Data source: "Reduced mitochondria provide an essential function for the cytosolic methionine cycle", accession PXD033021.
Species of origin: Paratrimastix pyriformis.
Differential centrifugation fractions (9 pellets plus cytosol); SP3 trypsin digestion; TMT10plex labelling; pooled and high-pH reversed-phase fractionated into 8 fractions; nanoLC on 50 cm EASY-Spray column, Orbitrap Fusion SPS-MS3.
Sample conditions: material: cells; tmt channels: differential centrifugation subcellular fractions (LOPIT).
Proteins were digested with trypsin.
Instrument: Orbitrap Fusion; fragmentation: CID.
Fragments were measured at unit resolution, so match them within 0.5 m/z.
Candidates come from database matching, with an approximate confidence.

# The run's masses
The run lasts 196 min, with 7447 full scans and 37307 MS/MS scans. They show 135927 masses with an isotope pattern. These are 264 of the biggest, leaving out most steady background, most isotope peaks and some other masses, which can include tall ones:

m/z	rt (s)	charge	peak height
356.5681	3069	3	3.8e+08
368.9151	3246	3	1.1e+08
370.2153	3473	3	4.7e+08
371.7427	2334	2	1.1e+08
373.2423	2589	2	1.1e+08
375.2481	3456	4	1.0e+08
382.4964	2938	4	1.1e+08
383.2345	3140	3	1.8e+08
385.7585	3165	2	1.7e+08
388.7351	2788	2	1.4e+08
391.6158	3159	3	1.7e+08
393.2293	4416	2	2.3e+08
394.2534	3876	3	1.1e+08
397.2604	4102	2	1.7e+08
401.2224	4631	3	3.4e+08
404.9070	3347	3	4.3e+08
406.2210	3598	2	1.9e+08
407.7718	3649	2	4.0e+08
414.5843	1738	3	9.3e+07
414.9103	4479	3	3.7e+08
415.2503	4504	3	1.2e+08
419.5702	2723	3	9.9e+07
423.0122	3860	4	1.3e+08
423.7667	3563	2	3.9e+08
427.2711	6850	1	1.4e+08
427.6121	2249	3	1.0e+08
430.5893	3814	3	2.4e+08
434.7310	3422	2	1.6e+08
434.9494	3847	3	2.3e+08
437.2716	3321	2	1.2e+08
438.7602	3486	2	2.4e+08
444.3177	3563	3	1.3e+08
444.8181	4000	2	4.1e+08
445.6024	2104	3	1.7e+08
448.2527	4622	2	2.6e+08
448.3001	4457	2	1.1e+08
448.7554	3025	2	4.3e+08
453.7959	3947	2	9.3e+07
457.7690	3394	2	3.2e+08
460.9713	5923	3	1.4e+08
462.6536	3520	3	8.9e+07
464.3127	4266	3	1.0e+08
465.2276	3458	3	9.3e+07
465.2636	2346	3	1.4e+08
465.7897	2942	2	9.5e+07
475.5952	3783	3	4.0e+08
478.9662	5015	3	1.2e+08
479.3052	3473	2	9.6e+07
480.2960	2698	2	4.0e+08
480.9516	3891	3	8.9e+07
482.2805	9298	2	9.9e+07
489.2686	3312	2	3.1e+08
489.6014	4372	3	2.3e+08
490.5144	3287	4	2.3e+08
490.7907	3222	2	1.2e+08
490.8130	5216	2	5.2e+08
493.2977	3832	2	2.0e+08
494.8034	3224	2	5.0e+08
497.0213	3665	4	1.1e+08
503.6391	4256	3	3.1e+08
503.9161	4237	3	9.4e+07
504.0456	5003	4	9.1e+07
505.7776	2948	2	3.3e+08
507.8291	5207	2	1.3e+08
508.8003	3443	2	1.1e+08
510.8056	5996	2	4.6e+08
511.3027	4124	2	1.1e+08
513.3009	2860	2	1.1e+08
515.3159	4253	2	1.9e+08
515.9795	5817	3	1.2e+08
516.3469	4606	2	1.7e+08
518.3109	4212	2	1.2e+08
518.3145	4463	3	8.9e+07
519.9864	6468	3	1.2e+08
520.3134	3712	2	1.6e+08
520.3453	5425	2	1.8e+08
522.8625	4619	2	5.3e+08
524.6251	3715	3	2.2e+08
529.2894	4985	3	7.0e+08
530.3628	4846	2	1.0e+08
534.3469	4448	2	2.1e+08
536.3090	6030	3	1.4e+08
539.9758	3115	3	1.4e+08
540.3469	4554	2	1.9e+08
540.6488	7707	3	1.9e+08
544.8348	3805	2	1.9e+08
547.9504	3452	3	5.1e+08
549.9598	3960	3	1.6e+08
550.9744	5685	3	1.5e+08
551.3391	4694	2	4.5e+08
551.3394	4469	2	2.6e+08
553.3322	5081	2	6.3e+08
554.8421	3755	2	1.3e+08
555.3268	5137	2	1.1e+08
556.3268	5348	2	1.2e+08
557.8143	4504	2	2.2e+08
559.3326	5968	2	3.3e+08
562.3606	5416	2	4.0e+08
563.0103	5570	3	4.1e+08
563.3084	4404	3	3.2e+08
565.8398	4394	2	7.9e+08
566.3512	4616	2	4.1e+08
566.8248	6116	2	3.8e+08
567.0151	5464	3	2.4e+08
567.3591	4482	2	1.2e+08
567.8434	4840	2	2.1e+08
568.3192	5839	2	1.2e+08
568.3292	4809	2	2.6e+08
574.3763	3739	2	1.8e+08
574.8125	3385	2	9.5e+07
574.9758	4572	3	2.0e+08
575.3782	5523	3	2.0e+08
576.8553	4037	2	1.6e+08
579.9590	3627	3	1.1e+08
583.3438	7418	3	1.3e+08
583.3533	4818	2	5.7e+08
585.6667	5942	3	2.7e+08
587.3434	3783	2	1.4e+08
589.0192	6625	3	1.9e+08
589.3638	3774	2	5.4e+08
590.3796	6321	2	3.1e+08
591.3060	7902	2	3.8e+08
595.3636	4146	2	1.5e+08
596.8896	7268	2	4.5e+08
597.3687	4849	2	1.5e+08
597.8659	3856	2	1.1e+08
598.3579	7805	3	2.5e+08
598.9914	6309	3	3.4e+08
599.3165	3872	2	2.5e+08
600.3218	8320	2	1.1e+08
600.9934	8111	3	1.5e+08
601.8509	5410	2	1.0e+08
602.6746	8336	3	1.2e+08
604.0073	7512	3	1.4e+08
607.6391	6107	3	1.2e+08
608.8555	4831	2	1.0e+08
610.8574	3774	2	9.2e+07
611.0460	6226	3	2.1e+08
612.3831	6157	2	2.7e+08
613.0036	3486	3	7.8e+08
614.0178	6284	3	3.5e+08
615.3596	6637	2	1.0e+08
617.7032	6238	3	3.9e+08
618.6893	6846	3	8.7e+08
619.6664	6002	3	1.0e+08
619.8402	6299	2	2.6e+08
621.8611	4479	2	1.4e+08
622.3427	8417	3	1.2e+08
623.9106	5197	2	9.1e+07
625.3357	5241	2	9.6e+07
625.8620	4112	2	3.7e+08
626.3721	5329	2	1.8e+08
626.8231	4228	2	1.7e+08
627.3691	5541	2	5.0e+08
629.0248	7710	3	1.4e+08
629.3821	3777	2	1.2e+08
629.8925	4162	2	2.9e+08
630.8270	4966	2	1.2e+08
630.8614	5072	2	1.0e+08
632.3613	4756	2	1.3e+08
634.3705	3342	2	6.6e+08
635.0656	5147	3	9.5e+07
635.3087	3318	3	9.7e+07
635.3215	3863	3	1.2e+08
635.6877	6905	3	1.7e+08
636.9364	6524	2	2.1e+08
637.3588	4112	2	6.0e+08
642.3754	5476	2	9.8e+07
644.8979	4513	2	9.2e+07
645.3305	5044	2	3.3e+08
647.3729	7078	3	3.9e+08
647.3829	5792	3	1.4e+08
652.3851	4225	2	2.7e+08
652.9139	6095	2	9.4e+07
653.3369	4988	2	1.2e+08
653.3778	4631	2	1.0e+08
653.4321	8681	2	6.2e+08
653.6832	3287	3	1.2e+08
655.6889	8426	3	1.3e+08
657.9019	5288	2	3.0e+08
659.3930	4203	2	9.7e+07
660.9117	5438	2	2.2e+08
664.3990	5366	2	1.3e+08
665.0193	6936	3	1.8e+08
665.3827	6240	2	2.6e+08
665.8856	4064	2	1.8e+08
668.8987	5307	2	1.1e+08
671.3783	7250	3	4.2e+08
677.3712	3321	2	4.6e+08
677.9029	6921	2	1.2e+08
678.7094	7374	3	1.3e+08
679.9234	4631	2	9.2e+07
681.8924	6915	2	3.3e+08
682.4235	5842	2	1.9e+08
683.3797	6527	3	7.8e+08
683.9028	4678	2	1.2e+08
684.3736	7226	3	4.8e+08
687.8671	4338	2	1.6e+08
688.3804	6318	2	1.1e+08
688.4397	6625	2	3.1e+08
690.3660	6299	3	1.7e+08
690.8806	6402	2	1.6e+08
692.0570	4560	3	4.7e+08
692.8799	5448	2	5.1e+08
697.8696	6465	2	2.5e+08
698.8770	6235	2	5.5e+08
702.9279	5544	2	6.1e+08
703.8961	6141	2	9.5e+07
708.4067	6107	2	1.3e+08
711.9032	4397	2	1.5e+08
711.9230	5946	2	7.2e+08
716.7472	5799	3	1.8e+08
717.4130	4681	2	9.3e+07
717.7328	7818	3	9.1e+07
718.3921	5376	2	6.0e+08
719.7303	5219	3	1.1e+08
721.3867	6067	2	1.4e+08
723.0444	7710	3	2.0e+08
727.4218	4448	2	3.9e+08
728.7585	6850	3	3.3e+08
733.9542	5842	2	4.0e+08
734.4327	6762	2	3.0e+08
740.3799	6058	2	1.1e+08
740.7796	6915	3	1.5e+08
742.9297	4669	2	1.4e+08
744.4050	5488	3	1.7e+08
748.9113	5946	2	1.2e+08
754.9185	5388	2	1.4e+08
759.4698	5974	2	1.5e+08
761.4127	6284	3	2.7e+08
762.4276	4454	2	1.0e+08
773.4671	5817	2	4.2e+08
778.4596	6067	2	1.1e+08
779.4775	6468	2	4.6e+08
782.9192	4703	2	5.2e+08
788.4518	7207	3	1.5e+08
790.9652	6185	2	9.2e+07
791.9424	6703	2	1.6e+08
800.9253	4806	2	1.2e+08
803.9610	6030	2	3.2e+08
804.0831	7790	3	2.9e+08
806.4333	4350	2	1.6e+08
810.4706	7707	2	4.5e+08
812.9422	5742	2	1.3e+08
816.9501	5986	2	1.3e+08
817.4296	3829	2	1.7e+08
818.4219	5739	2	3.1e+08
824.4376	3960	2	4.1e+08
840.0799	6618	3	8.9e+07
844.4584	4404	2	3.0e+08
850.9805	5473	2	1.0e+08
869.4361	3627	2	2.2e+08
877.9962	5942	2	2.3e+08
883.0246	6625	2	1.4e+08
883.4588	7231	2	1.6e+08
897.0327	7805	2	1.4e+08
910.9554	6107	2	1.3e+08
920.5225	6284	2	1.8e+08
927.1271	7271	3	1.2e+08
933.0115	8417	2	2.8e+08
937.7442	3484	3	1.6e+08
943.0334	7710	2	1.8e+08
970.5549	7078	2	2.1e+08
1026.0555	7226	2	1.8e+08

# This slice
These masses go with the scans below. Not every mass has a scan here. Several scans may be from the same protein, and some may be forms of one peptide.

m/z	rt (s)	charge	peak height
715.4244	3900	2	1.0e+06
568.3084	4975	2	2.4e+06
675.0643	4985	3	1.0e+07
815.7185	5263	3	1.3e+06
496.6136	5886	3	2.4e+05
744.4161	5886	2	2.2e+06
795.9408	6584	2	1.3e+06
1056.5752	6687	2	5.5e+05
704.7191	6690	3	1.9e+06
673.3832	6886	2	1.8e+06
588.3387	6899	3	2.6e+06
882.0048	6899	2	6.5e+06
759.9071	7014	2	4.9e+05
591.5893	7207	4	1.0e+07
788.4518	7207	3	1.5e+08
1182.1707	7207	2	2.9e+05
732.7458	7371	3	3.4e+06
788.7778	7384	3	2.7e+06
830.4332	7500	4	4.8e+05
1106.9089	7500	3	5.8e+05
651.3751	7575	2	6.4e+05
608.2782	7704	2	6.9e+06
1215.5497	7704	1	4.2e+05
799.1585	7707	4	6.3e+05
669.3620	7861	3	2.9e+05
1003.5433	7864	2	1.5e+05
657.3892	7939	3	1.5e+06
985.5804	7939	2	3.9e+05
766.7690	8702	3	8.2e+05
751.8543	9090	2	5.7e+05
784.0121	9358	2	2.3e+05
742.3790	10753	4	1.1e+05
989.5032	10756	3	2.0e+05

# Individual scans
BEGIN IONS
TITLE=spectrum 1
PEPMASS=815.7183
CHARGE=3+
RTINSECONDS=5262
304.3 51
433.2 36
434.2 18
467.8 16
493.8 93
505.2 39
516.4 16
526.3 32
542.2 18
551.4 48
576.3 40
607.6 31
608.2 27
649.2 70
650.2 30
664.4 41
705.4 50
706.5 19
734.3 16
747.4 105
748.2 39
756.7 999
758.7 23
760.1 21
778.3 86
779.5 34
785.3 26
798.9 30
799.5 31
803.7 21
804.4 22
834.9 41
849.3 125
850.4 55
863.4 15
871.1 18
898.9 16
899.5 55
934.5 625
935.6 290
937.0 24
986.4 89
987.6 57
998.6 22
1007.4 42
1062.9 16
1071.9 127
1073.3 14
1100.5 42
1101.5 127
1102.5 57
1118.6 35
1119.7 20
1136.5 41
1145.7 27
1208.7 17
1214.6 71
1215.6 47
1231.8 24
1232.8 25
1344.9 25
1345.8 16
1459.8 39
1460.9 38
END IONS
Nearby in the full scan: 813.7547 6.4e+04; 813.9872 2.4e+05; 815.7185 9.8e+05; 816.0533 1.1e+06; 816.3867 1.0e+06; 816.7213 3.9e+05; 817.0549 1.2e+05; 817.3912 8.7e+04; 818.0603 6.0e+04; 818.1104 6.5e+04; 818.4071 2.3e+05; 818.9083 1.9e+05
Proposed peptides:
- [TMT6plex]-GFAAENDPSILDHAESEEER (prob. 0.99)
Annotated peaks: 304.3 is y2; 433.2 is y3; 493.8 is y8++; 551.4 is y9++; 576.3 is b4; 649.2 is y5; 650.2 is y5 M+1; 705.4 is b5; 706.5 is b5 M+1; 747.4 is y13-H2O++; 756.7 is y13++; 778.3 is y6; 798.9 is b13++; 849.3 is y7; 850.4 is y7 M+1; 934.5 is b7; 986.4 is y8; 987.6 is y8 M+1; 1071.9 is b18++; 1100.5 is b9-H2O; 1101.5 is y9; 1102.5 is y9 M+1; 1118.6 is b9; 1119.7 is b9 M+1; 1231.8 is b10; 1344.9 is b11; 1345.8 is b11 M+1; 1459.8 is b12; 1460.9 is b12 M+1

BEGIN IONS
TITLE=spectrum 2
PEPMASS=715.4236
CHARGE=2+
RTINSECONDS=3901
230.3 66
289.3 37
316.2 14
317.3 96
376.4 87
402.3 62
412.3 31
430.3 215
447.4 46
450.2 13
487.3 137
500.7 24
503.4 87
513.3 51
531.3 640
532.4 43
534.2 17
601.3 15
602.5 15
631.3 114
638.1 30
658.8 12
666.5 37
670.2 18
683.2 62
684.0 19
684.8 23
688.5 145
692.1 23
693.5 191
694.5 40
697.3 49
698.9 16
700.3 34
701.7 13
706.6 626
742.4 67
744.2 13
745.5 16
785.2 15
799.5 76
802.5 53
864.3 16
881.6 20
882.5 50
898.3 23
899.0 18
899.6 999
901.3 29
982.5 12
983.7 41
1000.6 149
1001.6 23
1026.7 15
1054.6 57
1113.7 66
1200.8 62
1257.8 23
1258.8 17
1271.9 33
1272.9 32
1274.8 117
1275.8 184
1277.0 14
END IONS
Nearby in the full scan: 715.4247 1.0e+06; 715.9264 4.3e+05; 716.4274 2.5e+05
Proposed peptides:
- [TMT6plex]-SLTPNGPSAK[TMT6plex] (prob. 0.99)
Annotated peaks: 289.3 is a1; 317.3 is b1; 376.4 is y1; 402.3 is a2; 412.3 is b2-H2O; 430.3 is b2; 447.4 is y2; 503.4 is a3; 513.3 is b3-H2O; 531.3 is b3; 532.4 is b3 M+1; 631.3 is y4; 688.5 is y5; 706.6 is precursor-H2O++; 742.4 is b5; 799.5 is b6; 802.5 is y6; 881.6 is y7-H2O; 882.5 is y7-NH3; 899.6 is y7; 1000.6 is y8; 1001.6 is y8 M+1; 1054.6 is b9; 1113.7 is y9

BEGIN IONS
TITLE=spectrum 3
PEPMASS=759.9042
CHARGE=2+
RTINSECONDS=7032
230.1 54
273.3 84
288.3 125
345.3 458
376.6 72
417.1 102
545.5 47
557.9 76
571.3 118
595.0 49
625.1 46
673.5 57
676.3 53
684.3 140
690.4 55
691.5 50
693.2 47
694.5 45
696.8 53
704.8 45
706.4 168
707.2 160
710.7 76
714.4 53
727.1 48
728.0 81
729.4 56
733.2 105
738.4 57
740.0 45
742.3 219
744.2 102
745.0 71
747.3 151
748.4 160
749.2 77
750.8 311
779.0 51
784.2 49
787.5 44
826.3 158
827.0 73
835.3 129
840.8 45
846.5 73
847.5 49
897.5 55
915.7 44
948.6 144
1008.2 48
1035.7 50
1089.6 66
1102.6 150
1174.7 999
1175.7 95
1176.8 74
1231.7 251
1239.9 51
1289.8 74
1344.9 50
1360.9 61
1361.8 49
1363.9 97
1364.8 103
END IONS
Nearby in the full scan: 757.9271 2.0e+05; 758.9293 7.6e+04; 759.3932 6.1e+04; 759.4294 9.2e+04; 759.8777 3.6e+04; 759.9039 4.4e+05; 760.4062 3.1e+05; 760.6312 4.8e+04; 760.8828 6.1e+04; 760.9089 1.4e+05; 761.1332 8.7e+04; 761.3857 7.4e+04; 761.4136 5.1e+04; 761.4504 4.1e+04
Proposed peptides:
- [TMT6plex]-DPELAAFEELR (prob. 0.99)
Annotated peaks: 288.3 is y2; 345.3 is b1; 417.1 is y3; 571.3 is b3; 676.3 is y5-NH3; 684.3 is b4; 750.8 is precursor-H2O++; 826.3 is b6; 835.3 is y7; 948.6 is y8; 1102.6 is b8; 1174.7 is y10; 1175.7 is y10 M+1; 1231.7 is b9; 1344.9 is b10

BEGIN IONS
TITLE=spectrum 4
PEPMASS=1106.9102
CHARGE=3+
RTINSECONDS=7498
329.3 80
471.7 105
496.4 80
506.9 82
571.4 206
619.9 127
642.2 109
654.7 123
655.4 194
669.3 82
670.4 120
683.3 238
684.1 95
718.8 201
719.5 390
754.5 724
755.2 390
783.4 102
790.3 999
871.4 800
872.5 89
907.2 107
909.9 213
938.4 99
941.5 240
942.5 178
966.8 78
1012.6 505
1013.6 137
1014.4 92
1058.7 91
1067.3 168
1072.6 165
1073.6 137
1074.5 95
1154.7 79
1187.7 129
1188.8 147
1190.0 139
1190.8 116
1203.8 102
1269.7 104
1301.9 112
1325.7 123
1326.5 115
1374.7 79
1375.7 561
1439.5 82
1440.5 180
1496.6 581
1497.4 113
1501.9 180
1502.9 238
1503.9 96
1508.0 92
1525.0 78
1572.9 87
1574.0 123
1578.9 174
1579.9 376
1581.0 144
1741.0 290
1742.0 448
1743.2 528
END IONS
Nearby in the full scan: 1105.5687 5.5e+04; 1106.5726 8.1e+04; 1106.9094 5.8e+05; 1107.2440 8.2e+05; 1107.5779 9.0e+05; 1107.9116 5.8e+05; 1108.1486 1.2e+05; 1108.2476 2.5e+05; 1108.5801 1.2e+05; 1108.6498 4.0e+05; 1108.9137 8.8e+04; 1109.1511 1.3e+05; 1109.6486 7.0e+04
Proposed peptides:
- [TMT6plex]-HFQIADAPQAGAAAPAAGGSLDGTMLVEIGPR (prob. 0.99)
Annotated peaks: 329.3 is y3; 471.7 is b6++; 496.4 is b2-H2O; 506.9 is b7++; 571.4 is y5; 670.4 is y6; 683.3 is b11++; 718.8 is b12++; 754.5 is b13++; 783.4 is y7; 790.3 is b14++; 871.4 is y18++; 909.9 is b17++; 938.4 is b18++; 941.5 is b6; 942.5 is b6 M+1; 966.8 is b19++; 1012.6 is b7; 1013.6 is b7 M+1; 1072.6 is y10; 1073.6 is y10 M+1; 1187.7 is y11; 1325.7 is b26++; 1374.7 is b27++; 1439.5 is b28++; 1501.9 is y15; 1508.0 is b13; 1572.9 is y16 or b31++; 1578.9 is b14; 1741.0 is y18

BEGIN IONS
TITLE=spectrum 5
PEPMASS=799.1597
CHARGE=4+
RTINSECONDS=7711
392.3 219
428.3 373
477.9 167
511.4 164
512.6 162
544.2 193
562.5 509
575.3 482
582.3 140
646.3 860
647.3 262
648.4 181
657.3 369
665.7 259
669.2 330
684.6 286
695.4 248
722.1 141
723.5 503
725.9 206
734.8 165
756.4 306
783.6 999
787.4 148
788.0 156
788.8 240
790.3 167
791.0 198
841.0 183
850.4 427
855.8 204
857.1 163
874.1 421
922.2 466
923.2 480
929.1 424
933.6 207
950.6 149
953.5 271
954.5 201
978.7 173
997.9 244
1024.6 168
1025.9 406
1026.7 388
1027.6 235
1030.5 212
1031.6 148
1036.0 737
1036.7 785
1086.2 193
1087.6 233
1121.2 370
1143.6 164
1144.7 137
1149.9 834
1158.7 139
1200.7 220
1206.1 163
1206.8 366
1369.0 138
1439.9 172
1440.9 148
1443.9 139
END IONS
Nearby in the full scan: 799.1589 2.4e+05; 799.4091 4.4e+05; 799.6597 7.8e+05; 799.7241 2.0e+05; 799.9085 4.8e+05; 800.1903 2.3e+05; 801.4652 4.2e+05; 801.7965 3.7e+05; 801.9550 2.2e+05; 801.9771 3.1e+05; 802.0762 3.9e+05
Proposed peptides:
- [TMT6plex]-DQAIVC[Carbamidomethyl]NIGHFDNEIDVAGLHAFPGVR (prob. 0.99)
Annotated peaks: 392.3 is y7++; 428.3 is y4; 544.2 is b3; 562.5 is y11++; 575.3 is y5; 646.3 is y6; 647.3 is y6 M+1; 657.3 is b4; 669.2 is b10++; 684.6 is y19+++; 722.1 is y20+++; 756.4 is b5; 850.4 is b21+++; 855.8 is y16++; 874.1 is b22+++; 922.2 is b14++; 923.2 is b23+++; 929.1 is y17++; 950.6 is y26+++; 953.5 is y9; 954.5 is y9 M+1; 978.7 is b15++; 997.9 is y18++; 1024.6 is y10; 1025.9 is y19++; 1030.5 is b7; 1031.6 is b7 M+1; 1036.0 is b16++; 1121.2 is b18++; 1143.6 is b8; 1144.7 is b8 M+1; 1149.9 is b19++; 1200.7 is b9; 1206.1 is b20++

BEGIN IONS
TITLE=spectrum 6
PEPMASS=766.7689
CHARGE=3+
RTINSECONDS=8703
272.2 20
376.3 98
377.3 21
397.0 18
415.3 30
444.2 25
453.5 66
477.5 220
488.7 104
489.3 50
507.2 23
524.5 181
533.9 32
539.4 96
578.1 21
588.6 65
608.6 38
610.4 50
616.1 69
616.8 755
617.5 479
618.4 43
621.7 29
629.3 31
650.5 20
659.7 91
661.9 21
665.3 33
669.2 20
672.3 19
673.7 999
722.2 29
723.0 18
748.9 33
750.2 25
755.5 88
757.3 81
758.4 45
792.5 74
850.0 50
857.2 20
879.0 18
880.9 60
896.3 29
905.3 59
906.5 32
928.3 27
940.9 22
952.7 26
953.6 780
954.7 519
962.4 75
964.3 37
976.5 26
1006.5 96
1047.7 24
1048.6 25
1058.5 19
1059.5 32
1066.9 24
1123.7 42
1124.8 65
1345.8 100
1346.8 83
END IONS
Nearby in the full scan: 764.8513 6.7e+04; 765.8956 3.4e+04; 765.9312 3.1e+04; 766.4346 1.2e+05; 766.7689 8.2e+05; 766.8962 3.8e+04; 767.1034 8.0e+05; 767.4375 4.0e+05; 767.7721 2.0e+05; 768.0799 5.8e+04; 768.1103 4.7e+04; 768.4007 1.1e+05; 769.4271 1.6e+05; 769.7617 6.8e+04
Proposed peptides:
- [TMT6plex]-DAAAAYIAAQGIPVFAYK[TMT6plex] (prob. 0.99)
Annotated peaks: 376.3 is y1; 377.3 is y1 M+1; 477.5 is y6++; 488.7 is b8++; 524.5 is b9++; 533.9 is y7++; 539.4 is y2; 588.6 is b10++; 610.4 is y3; 616.8 is b11++; 629.3 is b5; 661.9 is y10++; 673.7 is b12++; 757.3 is y4; 758.4 is y4 M+1; 792.5 is b6; 953.6 is y6; 954.7 is y6 M+1; 976.5 is b8; 1047.7 is b9; 1066.9 is y7; 1123.7 is y8; 1345.8 is b12; 1346.8 is b12 M+1

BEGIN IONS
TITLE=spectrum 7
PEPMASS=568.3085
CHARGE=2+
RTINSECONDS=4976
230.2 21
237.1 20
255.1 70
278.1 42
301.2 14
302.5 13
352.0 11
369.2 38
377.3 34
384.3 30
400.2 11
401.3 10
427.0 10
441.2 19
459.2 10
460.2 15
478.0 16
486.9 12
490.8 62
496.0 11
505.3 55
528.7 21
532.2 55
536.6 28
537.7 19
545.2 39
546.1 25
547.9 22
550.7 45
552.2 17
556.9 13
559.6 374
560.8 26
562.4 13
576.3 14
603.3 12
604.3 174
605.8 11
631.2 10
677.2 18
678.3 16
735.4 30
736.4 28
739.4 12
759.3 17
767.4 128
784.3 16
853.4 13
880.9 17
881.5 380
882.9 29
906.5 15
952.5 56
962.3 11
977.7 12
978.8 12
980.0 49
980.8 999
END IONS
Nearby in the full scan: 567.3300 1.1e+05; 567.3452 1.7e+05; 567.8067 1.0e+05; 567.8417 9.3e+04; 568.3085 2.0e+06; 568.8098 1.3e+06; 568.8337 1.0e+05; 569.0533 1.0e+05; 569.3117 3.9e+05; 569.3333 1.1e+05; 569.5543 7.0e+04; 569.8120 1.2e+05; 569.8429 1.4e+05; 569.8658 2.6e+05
Proposed peptides:
- [TMT6plex]-FQVYNVH (prob. 0.99)
Annotated peaks: 255.1 is y2; 369.2 is y3; 377.3 is b1; 505.3 is b2; 532.2 is y4; 559.6 is precursor-H2O++; 604.3 is b3; 767.4 is b4; 881.5 is b5; 952.5 is a6

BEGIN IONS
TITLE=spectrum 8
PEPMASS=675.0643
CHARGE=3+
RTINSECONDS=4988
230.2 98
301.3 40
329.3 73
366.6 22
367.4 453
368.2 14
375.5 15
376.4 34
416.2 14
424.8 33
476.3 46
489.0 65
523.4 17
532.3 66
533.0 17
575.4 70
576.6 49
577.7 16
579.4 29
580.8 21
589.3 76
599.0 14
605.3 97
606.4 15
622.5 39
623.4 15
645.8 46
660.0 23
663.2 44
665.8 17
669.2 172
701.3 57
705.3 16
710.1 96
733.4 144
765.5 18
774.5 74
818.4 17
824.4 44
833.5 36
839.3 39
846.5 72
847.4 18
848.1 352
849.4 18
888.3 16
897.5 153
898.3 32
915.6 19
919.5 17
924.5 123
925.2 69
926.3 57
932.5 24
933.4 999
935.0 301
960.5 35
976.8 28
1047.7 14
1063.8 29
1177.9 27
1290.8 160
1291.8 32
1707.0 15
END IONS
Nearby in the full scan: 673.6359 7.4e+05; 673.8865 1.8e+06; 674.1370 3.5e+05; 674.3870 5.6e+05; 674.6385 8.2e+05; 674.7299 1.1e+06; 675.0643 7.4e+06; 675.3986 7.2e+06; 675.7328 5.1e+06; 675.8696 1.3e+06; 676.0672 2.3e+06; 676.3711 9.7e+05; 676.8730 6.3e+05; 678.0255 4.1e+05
Proposed peptides:
- [TMT6plex]-VFEQLNSGADK[TMT6plex]K[TMT6plex] (prob. 0.99)
Annotated peaks: 301.3 is a1; 329.3 is b1; 367.4 is y2++ or b4++; 376.4 is y1; 424.8 is y3++; 476.3 is b2; 489.0 is y5++; 532.3 is y6++; 579.4 is b9-H2O++; 589.3 is y7++; 605.3 is b3; 606.4 is b3 M+1; 669.2 is precursor-H2O+++; 710.1 is y9++; 733.4 is b4 or y2; 774.5 is y10++; 824.4 is b11++; 846.5 is b5; 847.4 is b5 M+1; 848.1 is y11++; 960.5 is b6; 976.8 is y5; 1063.8 is y6; 1177.9 is y7; 1290.8 is y8 or b10

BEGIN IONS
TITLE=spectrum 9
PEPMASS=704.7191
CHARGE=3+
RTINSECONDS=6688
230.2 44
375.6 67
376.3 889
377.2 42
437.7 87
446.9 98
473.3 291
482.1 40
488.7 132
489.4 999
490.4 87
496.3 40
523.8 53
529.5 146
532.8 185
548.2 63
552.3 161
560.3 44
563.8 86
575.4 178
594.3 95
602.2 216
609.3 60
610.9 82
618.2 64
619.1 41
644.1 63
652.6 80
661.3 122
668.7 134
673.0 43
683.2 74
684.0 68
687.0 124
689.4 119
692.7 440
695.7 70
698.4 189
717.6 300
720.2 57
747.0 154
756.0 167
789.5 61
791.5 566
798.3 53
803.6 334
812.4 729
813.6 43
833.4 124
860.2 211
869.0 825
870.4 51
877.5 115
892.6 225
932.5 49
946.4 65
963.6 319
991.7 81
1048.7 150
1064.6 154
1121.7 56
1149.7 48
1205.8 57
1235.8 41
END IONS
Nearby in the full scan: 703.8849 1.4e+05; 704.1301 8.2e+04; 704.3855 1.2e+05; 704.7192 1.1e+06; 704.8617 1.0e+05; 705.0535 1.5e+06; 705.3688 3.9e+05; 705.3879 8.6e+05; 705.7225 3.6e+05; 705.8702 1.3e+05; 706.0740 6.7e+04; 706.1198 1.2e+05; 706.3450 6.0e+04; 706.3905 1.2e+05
Proposed peptides:
- [TMT6plex]-ADIYVTATGNC[Carbamidomethyl]DIIK[TMT6plex] (prob. 0.99)
Annotated peaks: 376.3 is y1; 377.2 is y1 M+1; 446.9 is b6++; 473.3 is b7-H2O++; 489.4 is y2; 490.4 is y2 M+1; 496.3 is y6++; 523.8 is b8-H2O++; 529.5 is b3; 532.8 is b8++; 552.3 is b9-H2O++; 575.4 is y8++; 610.9 is y9++; 652.6 is y10-H2O++; 661.3 is y10++; 689.4 is b11-H2O++; 692.7 is b4; 698.4 is b11++; 717.6 is y4; 747.0 is b12-H2O++; 756.0 is b12++; 791.5 is b5; 803.6 is b13-H2O++; 812.4 is b13++; 860.2 is b14-H2O++; 869.0 is b14++; 877.5 is y5; 892.6 is b6; 963.6 is b7; 991.7 is y6; 1048.7 is y7; 1064.6 is b8; 1121.7 is b9; 1149.7 is y8; 1235.8 is b10

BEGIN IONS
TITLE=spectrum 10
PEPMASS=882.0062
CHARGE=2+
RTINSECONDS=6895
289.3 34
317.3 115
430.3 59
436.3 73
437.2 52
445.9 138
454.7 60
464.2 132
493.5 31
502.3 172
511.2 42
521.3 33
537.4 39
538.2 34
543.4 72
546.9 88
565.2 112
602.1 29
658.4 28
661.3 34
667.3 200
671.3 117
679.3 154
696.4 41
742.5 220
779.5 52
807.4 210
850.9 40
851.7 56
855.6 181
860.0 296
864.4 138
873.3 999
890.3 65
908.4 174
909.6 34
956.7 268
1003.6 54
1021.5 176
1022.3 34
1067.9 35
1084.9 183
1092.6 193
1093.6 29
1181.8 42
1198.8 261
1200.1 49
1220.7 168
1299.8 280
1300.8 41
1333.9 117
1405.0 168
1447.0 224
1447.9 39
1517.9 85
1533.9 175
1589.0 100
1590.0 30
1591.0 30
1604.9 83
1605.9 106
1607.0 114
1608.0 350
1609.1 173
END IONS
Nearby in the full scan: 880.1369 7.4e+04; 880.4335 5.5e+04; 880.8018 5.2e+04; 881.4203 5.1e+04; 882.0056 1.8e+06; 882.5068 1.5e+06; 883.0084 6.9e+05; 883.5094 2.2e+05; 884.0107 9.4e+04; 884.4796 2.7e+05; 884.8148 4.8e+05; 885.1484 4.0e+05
Proposed peptides:
- [TMT6plex]-SFTNQTLAQLAIAR (prob. 0.99)
Annotated peaks: 289.3 is a1; 317.3 is b1; 430.3 is y4; 436.3 is a2; 464.2 is b2; 537.4 is a3; 543.4 is y5; 565.2 is b3; 661.3 is b4-H2O; 671.3 is y6; 679.3 is b4; 742.5 is y7; 779.5 is a5; 807.4 is b5; 855.6 is y8; 873.3 is precursor-H2O++; 890.3 is b6-H2O; 908.4 is b6; 956.7 is y9; 1003.6 is b7-H2O; 1021.5 is b7; 1084.9 is y10; 1092.6 is b8; 1093.6 is b8 M+1; 1181.8 is y11-NH3; 1198.8 is y11; 1220.7 is b9; 1299.8 is y12; 1300.8 is y12 M+1; 1333.9 is b10; 1405.0 is b11; 1447.0 is y13; 1447.9 is y13 M+1; 1517.9 is b12; 1589.0 is b13; 1590.0 is b13 M+1

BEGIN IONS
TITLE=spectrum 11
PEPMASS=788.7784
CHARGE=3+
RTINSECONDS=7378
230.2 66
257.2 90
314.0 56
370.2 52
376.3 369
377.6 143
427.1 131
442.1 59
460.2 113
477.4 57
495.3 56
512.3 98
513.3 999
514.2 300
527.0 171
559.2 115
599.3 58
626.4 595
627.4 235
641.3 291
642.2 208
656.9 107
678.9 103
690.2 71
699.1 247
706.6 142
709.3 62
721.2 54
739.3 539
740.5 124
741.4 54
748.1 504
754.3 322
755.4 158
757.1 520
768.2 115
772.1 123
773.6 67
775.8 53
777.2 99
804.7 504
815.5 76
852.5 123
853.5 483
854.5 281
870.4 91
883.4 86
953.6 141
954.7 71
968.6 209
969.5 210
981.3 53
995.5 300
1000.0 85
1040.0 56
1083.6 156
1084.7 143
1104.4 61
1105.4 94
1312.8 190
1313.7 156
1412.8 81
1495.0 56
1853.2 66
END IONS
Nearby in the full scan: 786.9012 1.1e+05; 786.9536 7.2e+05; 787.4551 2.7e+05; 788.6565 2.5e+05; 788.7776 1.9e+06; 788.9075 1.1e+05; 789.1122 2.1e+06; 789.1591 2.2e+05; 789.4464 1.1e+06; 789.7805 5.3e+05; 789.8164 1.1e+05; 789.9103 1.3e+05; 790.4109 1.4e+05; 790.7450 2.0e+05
Proposed peptides:
- [TMT6plex]-GPQQ[Deamidated]IVDDGGDVTLLLHK[TMT6plex] (prob. 0.85)
- [TMT6plex]-GPQ[Deamidated]QIVDDGGDVTLLLHK[TMT6plex] (prob. 0.10)
Annotated peaks (first sequence): 257.2 is y2++; 314.0 is y3++; 370.2 is y4++; 376.3 is y1; 427.1 is y5++ or b6++; 477.4 is y6++; 512.3 is b3; 513.3 is y2; 514.2 is y2 M+1; 527.0 is y7++; 599.3 is b10++; 626.4 is y3; 627.4 is y3 M+1; 641.3 is b4 or y10++; 656.9 is b11++; 690.2 is y11-H2O++; 699.1 is y11++; 706.6 is b12++; 739.3 is y4; 754.3 is b5; 755.4 is b5 M+1; 757.1 is b13++; 804.7 is b14-H2O++; 852.5 is y5; 853.5 is b6; 854.5 is b6 M+1; 870.4 is b15++; 953.6 is y6; 954.7 is y6 M+1; 968.6 is b7; 1040.0 is y17++; 1083.6 is b8; 1312.8 is b11; 1313.7 is b11 M+1; 1853.2 is y15

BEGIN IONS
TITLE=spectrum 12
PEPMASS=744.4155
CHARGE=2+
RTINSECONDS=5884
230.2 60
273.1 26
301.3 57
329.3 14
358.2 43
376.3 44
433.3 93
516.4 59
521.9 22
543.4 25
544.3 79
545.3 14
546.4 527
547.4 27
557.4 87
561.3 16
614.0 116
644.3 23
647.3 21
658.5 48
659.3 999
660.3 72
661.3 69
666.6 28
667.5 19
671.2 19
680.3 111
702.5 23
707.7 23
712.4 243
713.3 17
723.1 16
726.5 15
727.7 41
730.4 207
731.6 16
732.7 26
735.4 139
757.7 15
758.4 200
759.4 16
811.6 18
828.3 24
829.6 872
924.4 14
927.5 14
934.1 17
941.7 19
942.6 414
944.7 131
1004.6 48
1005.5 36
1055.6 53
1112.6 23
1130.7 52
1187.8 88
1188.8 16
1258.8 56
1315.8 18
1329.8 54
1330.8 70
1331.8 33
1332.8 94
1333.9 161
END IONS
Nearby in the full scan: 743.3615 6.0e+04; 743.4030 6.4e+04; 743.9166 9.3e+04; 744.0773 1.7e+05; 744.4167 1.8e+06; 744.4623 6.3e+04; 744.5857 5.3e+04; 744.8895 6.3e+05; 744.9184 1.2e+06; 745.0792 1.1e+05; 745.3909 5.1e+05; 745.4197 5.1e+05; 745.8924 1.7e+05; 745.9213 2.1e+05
Proposed peptides:
- [TMT6plex]-AGWDAPDLGK[TMT6plex] (prob. 0.99)
Annotated peaks: 273.1 is a1; 301.3 is b1; 376.3 is y1; 433.3 is y2; 516.4 is a3; 544.3 is b3; 545.3 is b3 M+1; 546.4 is y3; 547.4 is y3 M+1; 644.3 is y4-NH3; 659.3 is b4; 660.3 is b4 M+1; 712.4 is b5-H2O; 713.3 is b5-H2O M+1; 730.4 is b5; 735.4 is precursor-H2O++; 758.4 is y5; 759.4 is y5 M+1; 829.6 is y6; 942.6 is b7; 944.7 is y7; 1055.6 is b8; 1112.6 is b9; 1130.7 is y8; 1187.8 is y9; 1188.8 is y9 M+1

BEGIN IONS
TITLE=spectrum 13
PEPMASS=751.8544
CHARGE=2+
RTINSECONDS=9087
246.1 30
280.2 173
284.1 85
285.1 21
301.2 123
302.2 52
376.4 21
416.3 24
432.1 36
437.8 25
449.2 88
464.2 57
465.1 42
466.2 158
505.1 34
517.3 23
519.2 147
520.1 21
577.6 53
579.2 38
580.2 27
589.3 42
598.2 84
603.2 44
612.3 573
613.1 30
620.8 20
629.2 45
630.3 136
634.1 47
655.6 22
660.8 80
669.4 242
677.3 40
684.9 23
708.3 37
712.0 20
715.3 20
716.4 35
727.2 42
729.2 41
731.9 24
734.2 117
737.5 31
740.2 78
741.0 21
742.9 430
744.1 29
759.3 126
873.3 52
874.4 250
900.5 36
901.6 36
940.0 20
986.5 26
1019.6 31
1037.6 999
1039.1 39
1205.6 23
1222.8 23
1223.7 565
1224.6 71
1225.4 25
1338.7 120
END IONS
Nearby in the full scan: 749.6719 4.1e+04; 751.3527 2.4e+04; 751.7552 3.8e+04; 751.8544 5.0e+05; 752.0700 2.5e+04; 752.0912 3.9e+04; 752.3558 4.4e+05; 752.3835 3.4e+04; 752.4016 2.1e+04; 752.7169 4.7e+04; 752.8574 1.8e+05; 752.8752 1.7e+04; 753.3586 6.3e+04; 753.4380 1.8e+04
Proposed peptides:
- [TMT6plex]-GETLEDYWNF (prob. 0.99)
Annotated peaks: 280.2 is y2; 416.3 is b2; 449.2 is y3-NH3; 466.2 is y3; 517.3 is b3; 612.3 is b4-H2O or y4-NH3; 629.2 is y4; 630.3 is b4; 742.9 is precursor-H2O++; 759.3 is b5; 873.3 is y6; 874.4 is b6; 986.5 is y7; 1019.6 is b7-H2O; 1037.6 is b7; 1205.6 is b8-H2O; 1223.7 is b8; 1224.6 is b8 M+1

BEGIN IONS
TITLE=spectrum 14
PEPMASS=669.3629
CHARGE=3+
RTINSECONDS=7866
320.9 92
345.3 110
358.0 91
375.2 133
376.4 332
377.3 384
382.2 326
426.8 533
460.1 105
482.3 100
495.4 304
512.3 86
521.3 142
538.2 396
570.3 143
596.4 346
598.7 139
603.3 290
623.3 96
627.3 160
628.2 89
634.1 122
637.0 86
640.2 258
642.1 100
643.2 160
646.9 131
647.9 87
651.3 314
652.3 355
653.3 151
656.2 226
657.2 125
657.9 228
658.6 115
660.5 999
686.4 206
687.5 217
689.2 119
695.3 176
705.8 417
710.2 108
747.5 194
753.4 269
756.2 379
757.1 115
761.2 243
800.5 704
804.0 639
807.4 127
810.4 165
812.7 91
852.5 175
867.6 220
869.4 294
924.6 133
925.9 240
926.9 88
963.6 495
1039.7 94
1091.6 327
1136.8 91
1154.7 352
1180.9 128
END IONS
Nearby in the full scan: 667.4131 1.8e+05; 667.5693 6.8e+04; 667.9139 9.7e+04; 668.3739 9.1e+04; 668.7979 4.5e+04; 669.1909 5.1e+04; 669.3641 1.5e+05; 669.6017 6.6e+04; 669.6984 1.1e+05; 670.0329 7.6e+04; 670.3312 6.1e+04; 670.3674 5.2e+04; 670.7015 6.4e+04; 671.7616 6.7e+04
Proposed peptides:
- [TMT6plex]-GPQQIVDDGGDVTLLLH (prob. 0.99)
Annotated peaks: 382.2 is y3; 495.4 is y4; 512.3 is b3; 570.3 is b9++; 596.4 is y5; 598.7 is b10++; 623.3 is b4-NH3; 627.3 is y12++; 640.2 is b4; 656.2 is b11++; 695.3 is y6; 705.8 is b12++; 753.4 is b5; 756.2 is b13++; 804.0 is b14-H2O++; 810.4 is y7; 852.5 is b6; 867.6 is y8; 869.4 is b15++; 924.6 is y9; 925.9 is b16++; 1039.7 is y10; 1154.7 is y11

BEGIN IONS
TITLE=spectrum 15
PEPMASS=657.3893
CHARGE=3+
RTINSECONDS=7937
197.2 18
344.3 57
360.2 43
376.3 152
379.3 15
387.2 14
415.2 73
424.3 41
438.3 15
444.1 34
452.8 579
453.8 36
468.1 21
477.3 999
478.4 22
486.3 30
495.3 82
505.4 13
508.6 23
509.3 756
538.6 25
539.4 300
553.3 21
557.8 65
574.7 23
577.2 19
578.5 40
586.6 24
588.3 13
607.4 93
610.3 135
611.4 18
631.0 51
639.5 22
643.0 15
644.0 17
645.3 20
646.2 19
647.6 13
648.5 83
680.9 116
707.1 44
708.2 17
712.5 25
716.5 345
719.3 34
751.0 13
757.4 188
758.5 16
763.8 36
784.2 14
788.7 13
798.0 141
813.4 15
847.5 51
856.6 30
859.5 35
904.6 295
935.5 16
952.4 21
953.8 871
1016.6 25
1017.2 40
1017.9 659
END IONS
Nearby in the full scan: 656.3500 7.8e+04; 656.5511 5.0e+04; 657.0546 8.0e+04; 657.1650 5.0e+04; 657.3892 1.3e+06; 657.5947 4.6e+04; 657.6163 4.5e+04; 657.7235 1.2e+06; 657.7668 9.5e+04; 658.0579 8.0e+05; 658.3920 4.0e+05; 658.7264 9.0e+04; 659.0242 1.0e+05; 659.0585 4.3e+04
Relative to scan 6, this peptide measures about 328.14 Da lighter. Recurring here: scan 6's y1, y2, y3, y4, y6 and y6++. Shifted by that mass, divided by the ion's charge: scan 6's b8 to 648.5 (b4 here), b9 to 719.3 (b5 here), b11++ to 452.8 (b7++ here), b12 to 1017.9 (b8 here), b12++ to 509.3 (b8++ here).
Proposed peptides:
- [TMT6plex]-AYIAAQGIPVFAYK[TMT6plex] (prob. 0.99)
Annotated peaks: 376.3 is y1; 452.8 is b7++; 477.3 is y6++; 509.3 is b8++; 539.4 is y2; 557.8 is b9++; 607.4 is b10++; 610.3 is y3; 611.4 is y3 M+1; 648.5 is b4; 680.9 is b11++; 716.5 is b12++; 719.3 is b5; 757.4 is y4; 758.5 is y4 M+1; 798.0 is b13++; 847.5 is b6; 856.6 is y5; 904.6 is b7; 953.8 is y6; 1017.9 is b8

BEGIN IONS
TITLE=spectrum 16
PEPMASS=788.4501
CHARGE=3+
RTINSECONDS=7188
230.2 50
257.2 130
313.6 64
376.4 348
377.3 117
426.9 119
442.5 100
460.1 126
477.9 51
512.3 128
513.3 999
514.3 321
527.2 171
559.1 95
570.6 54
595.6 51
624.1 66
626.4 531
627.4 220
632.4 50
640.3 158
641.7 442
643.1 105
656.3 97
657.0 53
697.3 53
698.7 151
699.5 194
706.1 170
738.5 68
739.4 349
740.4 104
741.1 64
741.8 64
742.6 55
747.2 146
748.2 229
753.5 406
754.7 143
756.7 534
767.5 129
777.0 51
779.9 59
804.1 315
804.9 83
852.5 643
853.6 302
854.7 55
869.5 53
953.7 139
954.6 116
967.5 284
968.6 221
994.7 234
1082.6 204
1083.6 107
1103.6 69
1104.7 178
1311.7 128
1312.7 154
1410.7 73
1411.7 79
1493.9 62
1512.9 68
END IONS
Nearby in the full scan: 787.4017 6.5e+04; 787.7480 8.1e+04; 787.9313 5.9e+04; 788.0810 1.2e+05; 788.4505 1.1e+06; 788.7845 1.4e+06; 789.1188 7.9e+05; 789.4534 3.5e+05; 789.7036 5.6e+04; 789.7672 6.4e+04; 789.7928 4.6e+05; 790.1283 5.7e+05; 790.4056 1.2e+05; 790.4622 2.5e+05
Relative to scan 11, the neutral mass is about 0.98 Da lighter. Recurring here: that scan's y1, y2, y2++, y3, y3++, y4, y6 and y7++.
Proposed peptides:
- [TMT6plex]-GPQQIVDDGGDVTLLLHK[TMT6plex] (prob. 0.99)
Annotated peaks: 257.2 is y2++; 313.6 is y3++; 376.4 is y1; 377.3 is y1 M+1; 426.9 is y5++ or b6++; 512.3 is b3; 513.3 is y2; 514.3 is y2 M+1; 527.2 is y7++; 626.4 is y3; 627.4 is y3 M+1; 632.4 is y10-H2O++; 640.3 is b4; 641.7 is y10++; 656.3 is b11++; 706.1 is b12++; 739.4 is y4; 740.4 is y4 M+1; 753.5 is b5; 756.7 is y12++ or b13++; 804.1 is b14-H2O++; 852.5 is y5 or b6; 869.5 is b15++; 953.7 is y6; 967.5 is b7; 968.6 is b7 M+1; 994.7 is b17++; 1082.6 is b8; 1083.6 is b8 M+1; 1311.7 is b11; 1410.7 is b12; 1411.7 is b12 M+1

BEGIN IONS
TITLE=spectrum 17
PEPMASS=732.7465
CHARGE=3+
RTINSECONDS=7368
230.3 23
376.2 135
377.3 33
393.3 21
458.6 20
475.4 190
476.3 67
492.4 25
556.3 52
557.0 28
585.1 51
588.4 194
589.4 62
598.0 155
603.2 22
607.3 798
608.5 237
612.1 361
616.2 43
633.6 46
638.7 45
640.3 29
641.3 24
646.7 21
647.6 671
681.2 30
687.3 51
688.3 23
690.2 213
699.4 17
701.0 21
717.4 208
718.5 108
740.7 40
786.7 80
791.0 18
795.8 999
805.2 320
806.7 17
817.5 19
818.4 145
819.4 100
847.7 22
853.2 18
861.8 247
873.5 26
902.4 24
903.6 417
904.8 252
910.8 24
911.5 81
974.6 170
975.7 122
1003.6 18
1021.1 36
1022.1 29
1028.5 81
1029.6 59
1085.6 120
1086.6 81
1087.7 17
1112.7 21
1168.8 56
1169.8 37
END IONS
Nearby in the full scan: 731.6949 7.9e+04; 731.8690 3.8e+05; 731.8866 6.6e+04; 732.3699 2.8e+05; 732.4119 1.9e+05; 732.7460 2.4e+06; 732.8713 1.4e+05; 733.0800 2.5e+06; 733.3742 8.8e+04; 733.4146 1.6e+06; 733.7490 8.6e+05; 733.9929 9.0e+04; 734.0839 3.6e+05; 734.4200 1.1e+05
Proposed peptides:
- [TMT6plex]-YVDPNPLGHAWEIVK[TMT6plex] (prob. 0.99)
Annotated peaks: 376.2 is y1; 377.3 is y1 M+1; 393.3 is b1; 475.4 is y2; 476.3 is y2 M+1; 556.3 is y7++; 585.1 is y8++; 588.4 is y3; 589.4 is y3 M+1; 607.3 is b3; 608.5 is b3 M+1; 612.1 is b9++; 647.6 is b10++; 690.2 is y10++; 717.4 is y4; 718.5 is y4 M+1; 795.8 is y12++ or b12-H2O++; 805.2 is b12++; 818.4 is b5; 861.8 is b13++; 903.6 is y5; 904.8 is y5 M+1; 974.6 is y6; 975.7 is y6 M+1; 1028.5 is b7; 1029.6 is b7 M+1; 1085.6 is b8; 1086.6 is b8 M+1; 1168.8 is y8; 1169.8 is y8 M+1

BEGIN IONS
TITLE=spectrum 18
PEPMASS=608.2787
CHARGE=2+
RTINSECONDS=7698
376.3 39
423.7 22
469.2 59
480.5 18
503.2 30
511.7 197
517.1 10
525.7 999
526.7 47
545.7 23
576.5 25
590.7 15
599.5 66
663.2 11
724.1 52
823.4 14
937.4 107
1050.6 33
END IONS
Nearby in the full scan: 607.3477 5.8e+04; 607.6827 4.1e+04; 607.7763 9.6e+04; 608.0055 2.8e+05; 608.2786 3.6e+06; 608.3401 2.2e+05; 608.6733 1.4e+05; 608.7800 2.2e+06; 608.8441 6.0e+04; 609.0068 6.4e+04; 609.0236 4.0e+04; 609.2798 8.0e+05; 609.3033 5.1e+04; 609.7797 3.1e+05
Proposed peptides:
- [TMT6plex]-WC[Carbamidomethyl]SC[Carbamidomethyl]NIF (prob. 0.90)
Annotated peaks: 376.3 is y3-NH3; 576.5 is b2; 599.5 is precursor-H2O++; 823.4 is b4; 937.4 is b5; 1050.6 is b6

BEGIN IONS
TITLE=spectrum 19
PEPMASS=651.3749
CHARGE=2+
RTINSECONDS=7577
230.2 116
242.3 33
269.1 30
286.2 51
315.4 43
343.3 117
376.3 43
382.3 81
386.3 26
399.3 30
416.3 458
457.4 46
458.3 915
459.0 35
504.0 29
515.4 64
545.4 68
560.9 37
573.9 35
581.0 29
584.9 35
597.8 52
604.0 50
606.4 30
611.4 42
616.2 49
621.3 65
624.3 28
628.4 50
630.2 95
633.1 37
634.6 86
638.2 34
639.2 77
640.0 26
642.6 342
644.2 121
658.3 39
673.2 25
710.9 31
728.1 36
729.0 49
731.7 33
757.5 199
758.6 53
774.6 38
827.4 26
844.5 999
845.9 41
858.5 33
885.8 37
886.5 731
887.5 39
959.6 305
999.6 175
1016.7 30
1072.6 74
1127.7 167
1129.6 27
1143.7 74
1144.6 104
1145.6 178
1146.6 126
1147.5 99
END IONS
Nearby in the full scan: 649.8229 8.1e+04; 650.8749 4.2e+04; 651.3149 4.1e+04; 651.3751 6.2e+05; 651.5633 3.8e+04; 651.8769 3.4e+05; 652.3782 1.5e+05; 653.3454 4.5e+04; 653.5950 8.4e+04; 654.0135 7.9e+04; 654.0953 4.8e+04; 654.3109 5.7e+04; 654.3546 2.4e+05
Proposed peptides:
- [TMT6plex]-LDWLELQR (prob. 0.99)
Annotated peaks: 286.2 is y2-NH3; 315.4 is a1; 343.3 is b1; 399.3 is y3-NH3; 416.3 is y3; 458.3 is b2; 545.4 is y4; 642.6 is precursor-H2O++; 757.5 is b4; 758.6 is b4 M+1; 844.5 is y6; 858.5 is a5; 886.5 is b5; 887.5 is b5 M+1; 959.6 is y7; 999.6 is b6; 1127.7 is b7

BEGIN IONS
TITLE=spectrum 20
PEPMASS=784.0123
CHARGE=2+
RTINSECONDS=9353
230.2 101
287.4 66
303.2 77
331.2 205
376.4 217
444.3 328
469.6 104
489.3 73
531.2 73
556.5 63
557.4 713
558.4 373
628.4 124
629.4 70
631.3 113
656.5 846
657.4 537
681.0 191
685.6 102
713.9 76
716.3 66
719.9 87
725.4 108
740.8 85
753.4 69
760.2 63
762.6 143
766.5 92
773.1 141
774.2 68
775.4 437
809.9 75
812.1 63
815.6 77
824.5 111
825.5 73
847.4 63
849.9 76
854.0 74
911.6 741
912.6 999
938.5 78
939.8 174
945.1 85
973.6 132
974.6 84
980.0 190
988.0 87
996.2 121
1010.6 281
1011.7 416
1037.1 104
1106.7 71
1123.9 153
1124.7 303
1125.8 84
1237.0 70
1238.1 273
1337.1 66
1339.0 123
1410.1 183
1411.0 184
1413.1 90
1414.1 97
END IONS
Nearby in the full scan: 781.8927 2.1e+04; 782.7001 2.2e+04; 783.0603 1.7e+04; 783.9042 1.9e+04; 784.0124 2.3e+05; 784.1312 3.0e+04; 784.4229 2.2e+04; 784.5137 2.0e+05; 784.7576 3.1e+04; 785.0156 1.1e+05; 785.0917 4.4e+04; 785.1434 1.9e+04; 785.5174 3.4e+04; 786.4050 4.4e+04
Proposed peptides:
- [TMT6plex]-TLLVPAIVSLVGR (prob. 0.99)
Annotated peaks: 303.2 is a1; 331.2 is y3 or b1; 444.3 is y4 or b2; 531.2 is y5; 557.4 is b3; 628.4 is a4; 656.5 is b4; 725.4 is y7-H2O or a5; 753.4 is b5; 775.4 is precursor-H2O++; 824.5 is b6; 825.5 is b6 M+1; 911.6 is y9; 1010.6 is y10; 1123.9 is b9 or y11

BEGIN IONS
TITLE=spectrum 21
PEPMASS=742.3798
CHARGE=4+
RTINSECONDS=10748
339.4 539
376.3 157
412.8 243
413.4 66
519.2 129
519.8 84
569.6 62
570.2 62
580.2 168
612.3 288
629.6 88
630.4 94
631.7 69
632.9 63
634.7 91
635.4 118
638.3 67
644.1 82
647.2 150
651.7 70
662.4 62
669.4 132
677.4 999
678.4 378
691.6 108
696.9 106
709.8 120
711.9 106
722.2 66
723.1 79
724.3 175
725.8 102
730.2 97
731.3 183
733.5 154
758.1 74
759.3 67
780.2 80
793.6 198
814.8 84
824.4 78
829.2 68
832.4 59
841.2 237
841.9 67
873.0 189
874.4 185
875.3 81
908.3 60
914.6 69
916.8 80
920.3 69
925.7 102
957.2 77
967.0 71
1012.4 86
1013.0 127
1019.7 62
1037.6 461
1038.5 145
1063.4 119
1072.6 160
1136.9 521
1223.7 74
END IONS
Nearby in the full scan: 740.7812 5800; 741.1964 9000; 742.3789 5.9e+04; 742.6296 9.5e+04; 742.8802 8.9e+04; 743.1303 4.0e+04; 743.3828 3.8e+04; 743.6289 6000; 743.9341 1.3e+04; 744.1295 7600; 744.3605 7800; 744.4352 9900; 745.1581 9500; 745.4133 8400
Compared with scan 13, this peptide measures about 1463.80 Da heavier. Recurring here: scan 13's b4, b6 and b7.
Proposed peptides:
- [TMT6plex]-GETLEDYWNFTLETITFPGM[Oxidation]K[TMT6plex] (prob. 0.99)
Annotated peaks: 339.4 is y4++; 376.3 is y1; 412.8 is y5++; 570.2 is y8++; 580.2 is y3; 612.3 is b4-H2O or b8++; 630.4 is b4; 669.4 is b9++; 677.4 is y4; 678.4 is y4 M+1; 691.6 is y10++; 793.6 is b11++; 824.4 is y5; 874.4 is b6; 875.3 is b6 M+1; 908.3 is y6-NH3; 914.6 is b13++; 1037.6 is b7; 1038.5 is y7; 1136.9 is b17-H2O++

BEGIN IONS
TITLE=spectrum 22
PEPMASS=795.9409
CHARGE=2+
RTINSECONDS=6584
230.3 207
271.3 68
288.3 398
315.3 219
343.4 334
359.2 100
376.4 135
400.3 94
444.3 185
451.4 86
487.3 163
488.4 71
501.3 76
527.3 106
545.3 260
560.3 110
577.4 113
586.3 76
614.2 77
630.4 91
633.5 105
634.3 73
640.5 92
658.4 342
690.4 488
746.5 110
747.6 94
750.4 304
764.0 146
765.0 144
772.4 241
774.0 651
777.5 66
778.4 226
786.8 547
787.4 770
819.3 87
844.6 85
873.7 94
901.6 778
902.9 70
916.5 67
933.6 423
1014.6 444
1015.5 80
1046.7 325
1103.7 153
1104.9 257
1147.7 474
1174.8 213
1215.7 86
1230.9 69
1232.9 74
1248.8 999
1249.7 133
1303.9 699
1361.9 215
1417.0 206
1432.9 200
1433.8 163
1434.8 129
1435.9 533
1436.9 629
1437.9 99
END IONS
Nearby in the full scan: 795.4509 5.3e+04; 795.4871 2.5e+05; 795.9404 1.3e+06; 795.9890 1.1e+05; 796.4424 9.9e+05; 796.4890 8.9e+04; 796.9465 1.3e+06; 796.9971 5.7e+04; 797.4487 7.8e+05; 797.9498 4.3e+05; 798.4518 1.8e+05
Proposed peptides:
- [TMT6plex]-LTTINEIC[Carbamidomethyl]ELR (prob. 0.99)
Annotated peaks: 271.3 is y2-NH3; 288.3 is y2; 315.3 is a1; 343.4 is b1; 400.3 is y3-NH3; 444.3 is b2; 527.3 is b3-H2O; 545.3 is b3; 560.3 is y4-NH3; 577.4 is y4; 630.4 is a4; 640.5 is b4-H2O; 658.4 is b4; 690.4 is y5; 772.4 is b5; 787.4 is precursor-H2O++; 819.3 is y6; 901.6 is b6; 916.5 is y7-NH3; 933.6 is y7; 1014.6 is b7; 1015.5 is b7 M+1; 1046.7 is y8; 1147.7 is y9; 1174.8 is b8; 1230.9 is y10-H2O; 1248.8 is y10; 1249.7 is y10 M+1; 1303.9 is b9; 1417.0 is b10

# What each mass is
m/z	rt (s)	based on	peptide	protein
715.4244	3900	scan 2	[TMT6plex]-SLTPNGPSAK[TMT6plex]	Ribosome biogenesis protein BRX1 (A0ABQ8USL6)
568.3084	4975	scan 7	[TMT6plex]-FQVYNVH	Ribosome biogenesis protein BRX1 (A0ABQ8USL6)
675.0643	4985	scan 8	[TMT6plex]-VFEQLNSGADK[TMT6plex]K[TMT6plex]	LIMR family protein (A0ABQ8UXY3)
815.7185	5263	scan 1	[TMT6plex]-GFAAENDPSILDHAESEEER	Adenosylhomocysteinase (A0ABQ8UEP3)
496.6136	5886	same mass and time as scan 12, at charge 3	[TMT6plex]-AGWDAPDLGK[TMT6plex]	Translation machinery-associated protein 16 (A0ABQ8URM7)
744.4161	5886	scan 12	[TMT6plex]-AGWDAPDLGK[TMT6plex]	Translation machinery-associated protein 16 (A0ABQ8URM7)
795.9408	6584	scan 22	[TMT6plex]-LTTINEIC[Carbamidomethyl]ELR	Ribosome biogenesis protein BRX1 (A0ABQ8USL6)
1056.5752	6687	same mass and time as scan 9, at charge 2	[TMT6plex]-ADIYVTATGNC[Carbamidomethyl]DIIK[TMT6plex]	Adenosylhomocysteinase (A0ABQ8UEP3)
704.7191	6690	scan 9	[TMT6plex]-ADIYVTATGNC[Carbamidomethyl]DIIK[TMT6plex]	Adenosylhomocysteinase (A0ABQ8UEP3)
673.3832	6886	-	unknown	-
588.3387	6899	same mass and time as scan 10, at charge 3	[TMT6plex]-SFTNQTLAQLAIAR	Adenosylhomocysteinase (A0ABQ8UEP3)
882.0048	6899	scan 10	[TMT6plex]-SFTNQTLAQLAIAR	Adenosylhomocysteinase (A0ABQ8UEP3)
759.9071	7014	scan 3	[TMT6plex]-DPELAAFEELR	Translation machinery-associated protein 16 (A0ABQ8URM7)
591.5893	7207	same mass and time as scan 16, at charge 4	[TMT6plex]-GPQQIVDDGGDVTLLLHK[TMT6plex]	Adenosylhomocysteinase (A0ABQ8UEP3)
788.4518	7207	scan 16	[TMT6plex]-GPQQIVDDGGDVTLLLHK[TMT6plex]	Adenosylhomocysteinase (A0ABQ8UEP3)
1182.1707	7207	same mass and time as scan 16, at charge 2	[TMT6plex]-GPQQIVDDGGDVTLLLHK[TMT6plex]	Adenosylhomocysteinase (A0ABQ8UEP3)
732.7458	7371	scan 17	[TMT6plex]-YVDPNPLGHAWEIVK[TMT6plex]	Translation machinery-associated protein 16 (A0ABQ8URM7)
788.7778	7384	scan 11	[TMT6plex]-GPQQ[Deamidated]IVDDGGDVTLLLHK[TMT6plex] (site uncertain)	Adenosylhomocysteinase (A0ABQ8UEP3)
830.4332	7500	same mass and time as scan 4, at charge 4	[TMT6plex]-HFQIADAPQAGAAAPAAGGSLDGTMLVEIGPR	Ribosome biogenesis protein BRX1 (A0ABQ8USL6)
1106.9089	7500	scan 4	[TMT6plex]-HFQIADAPQAGAAAPAAGGSLDGTMLVEIGPR	Ribosome biogenesis protein BRX1 (A0ABQ8USL6)
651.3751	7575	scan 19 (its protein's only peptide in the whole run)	[TMT6plex]-LDWLELQR	FYVE-type domain-containing protein (A0ABQ8USS0) (rests on one peptide)
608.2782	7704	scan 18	[TMT6plex]-WC[Carbamidomethyl]SC[Carbamidomethyl]NIF	Adenosylhomocysteinase (A0ABQ8UEP3)
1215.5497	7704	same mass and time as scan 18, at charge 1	[TMT6plex]-WC[Carbamidomethyl]SC[Carbamidomethyl]NIF	Adenosylhomocysteinase (A0ABQ8UEP3)
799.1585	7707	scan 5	[TMT6plex]-DQAIVC[Carbamidomethyl]NIGHFDNEIDVAGLHAFPGVR	Adenosylhomocysteinase (A0ABQ8UEP3)
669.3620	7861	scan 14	[TMT6plex]-GPQQIVDDGGDVTLLLH	Adenosylhomocysteinase (A0ABQ8UEP3)
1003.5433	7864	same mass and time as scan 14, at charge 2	[TMT6plex]-GPQQIVDDGGDVTLLLH	Adenosylhomocysteinase (A0ABQ8UEP3)
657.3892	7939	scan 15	[TMT6plex]-AYIAAQGIPVFAYK[TMT6plex]	Adenosylhomocysteinase (A0ABQ8UEP3)
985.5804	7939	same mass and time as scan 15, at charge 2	[TMT6plex]-AYIAAQGIPVFAYK[TMT6plex]	Adenosylhomocysteinase (A0ABQ8UEP3)
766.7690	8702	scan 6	[TMT6plex]-DAAAAYIAAQGIPVFAYK[TMT6plex]	Adenosylhomocysteinase (A0ABQ8UEP3)
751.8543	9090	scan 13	[TMT6plex]-GETLEDYWNF	Adenosylhomocysteinase (A0ABQ8UEP3)
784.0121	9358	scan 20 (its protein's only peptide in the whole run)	[TMT6plex]-TLLVPAIVSLVGR	MmpL efflux pump (A0ABQ8UK02) (rests on one peptide)
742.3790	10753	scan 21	[TMT6plex]-GETLEDYWNFTLETITFPGM[Oxidation]K[TMT6plex]	Adenosylhomocysteinase (A0ABQ8UEP3)
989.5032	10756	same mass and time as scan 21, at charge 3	[TMT6plex]-GETLEDYWNFTLETITFPGM[Oxidation]K[TMT6plex]	Adenosylhomocysteinase (A0ABQ8UEP3)

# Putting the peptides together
- Scans 1, 5, 6, 9, 10, 11, 13, 14, 15, 16, 18 and 21: 11 peptides of Adenosylhomocysteinase (PAPYR_7721, A0ABQ8UEP3). These scans cover residues 74-80, 84-160, 303-317, 326-352 and 396-409 of its 466 residues.
- Scans 2, 4, 7 and 22: 4 peptides of Ribosome biogenesis protein BRX1 (PAPYR_2940, A0ABQ8USL6). These scans cover residues 47-57, 78-94 and 166-197 of its 290 residues.
- Scans 3, 12 and 17: 3 peptides of Translation machinery-associated protein 16 (PAPYR_2079, A0ABQ8URM7). These scans cover residues 79-89, 116-125 and 150-164 of its 202 residues.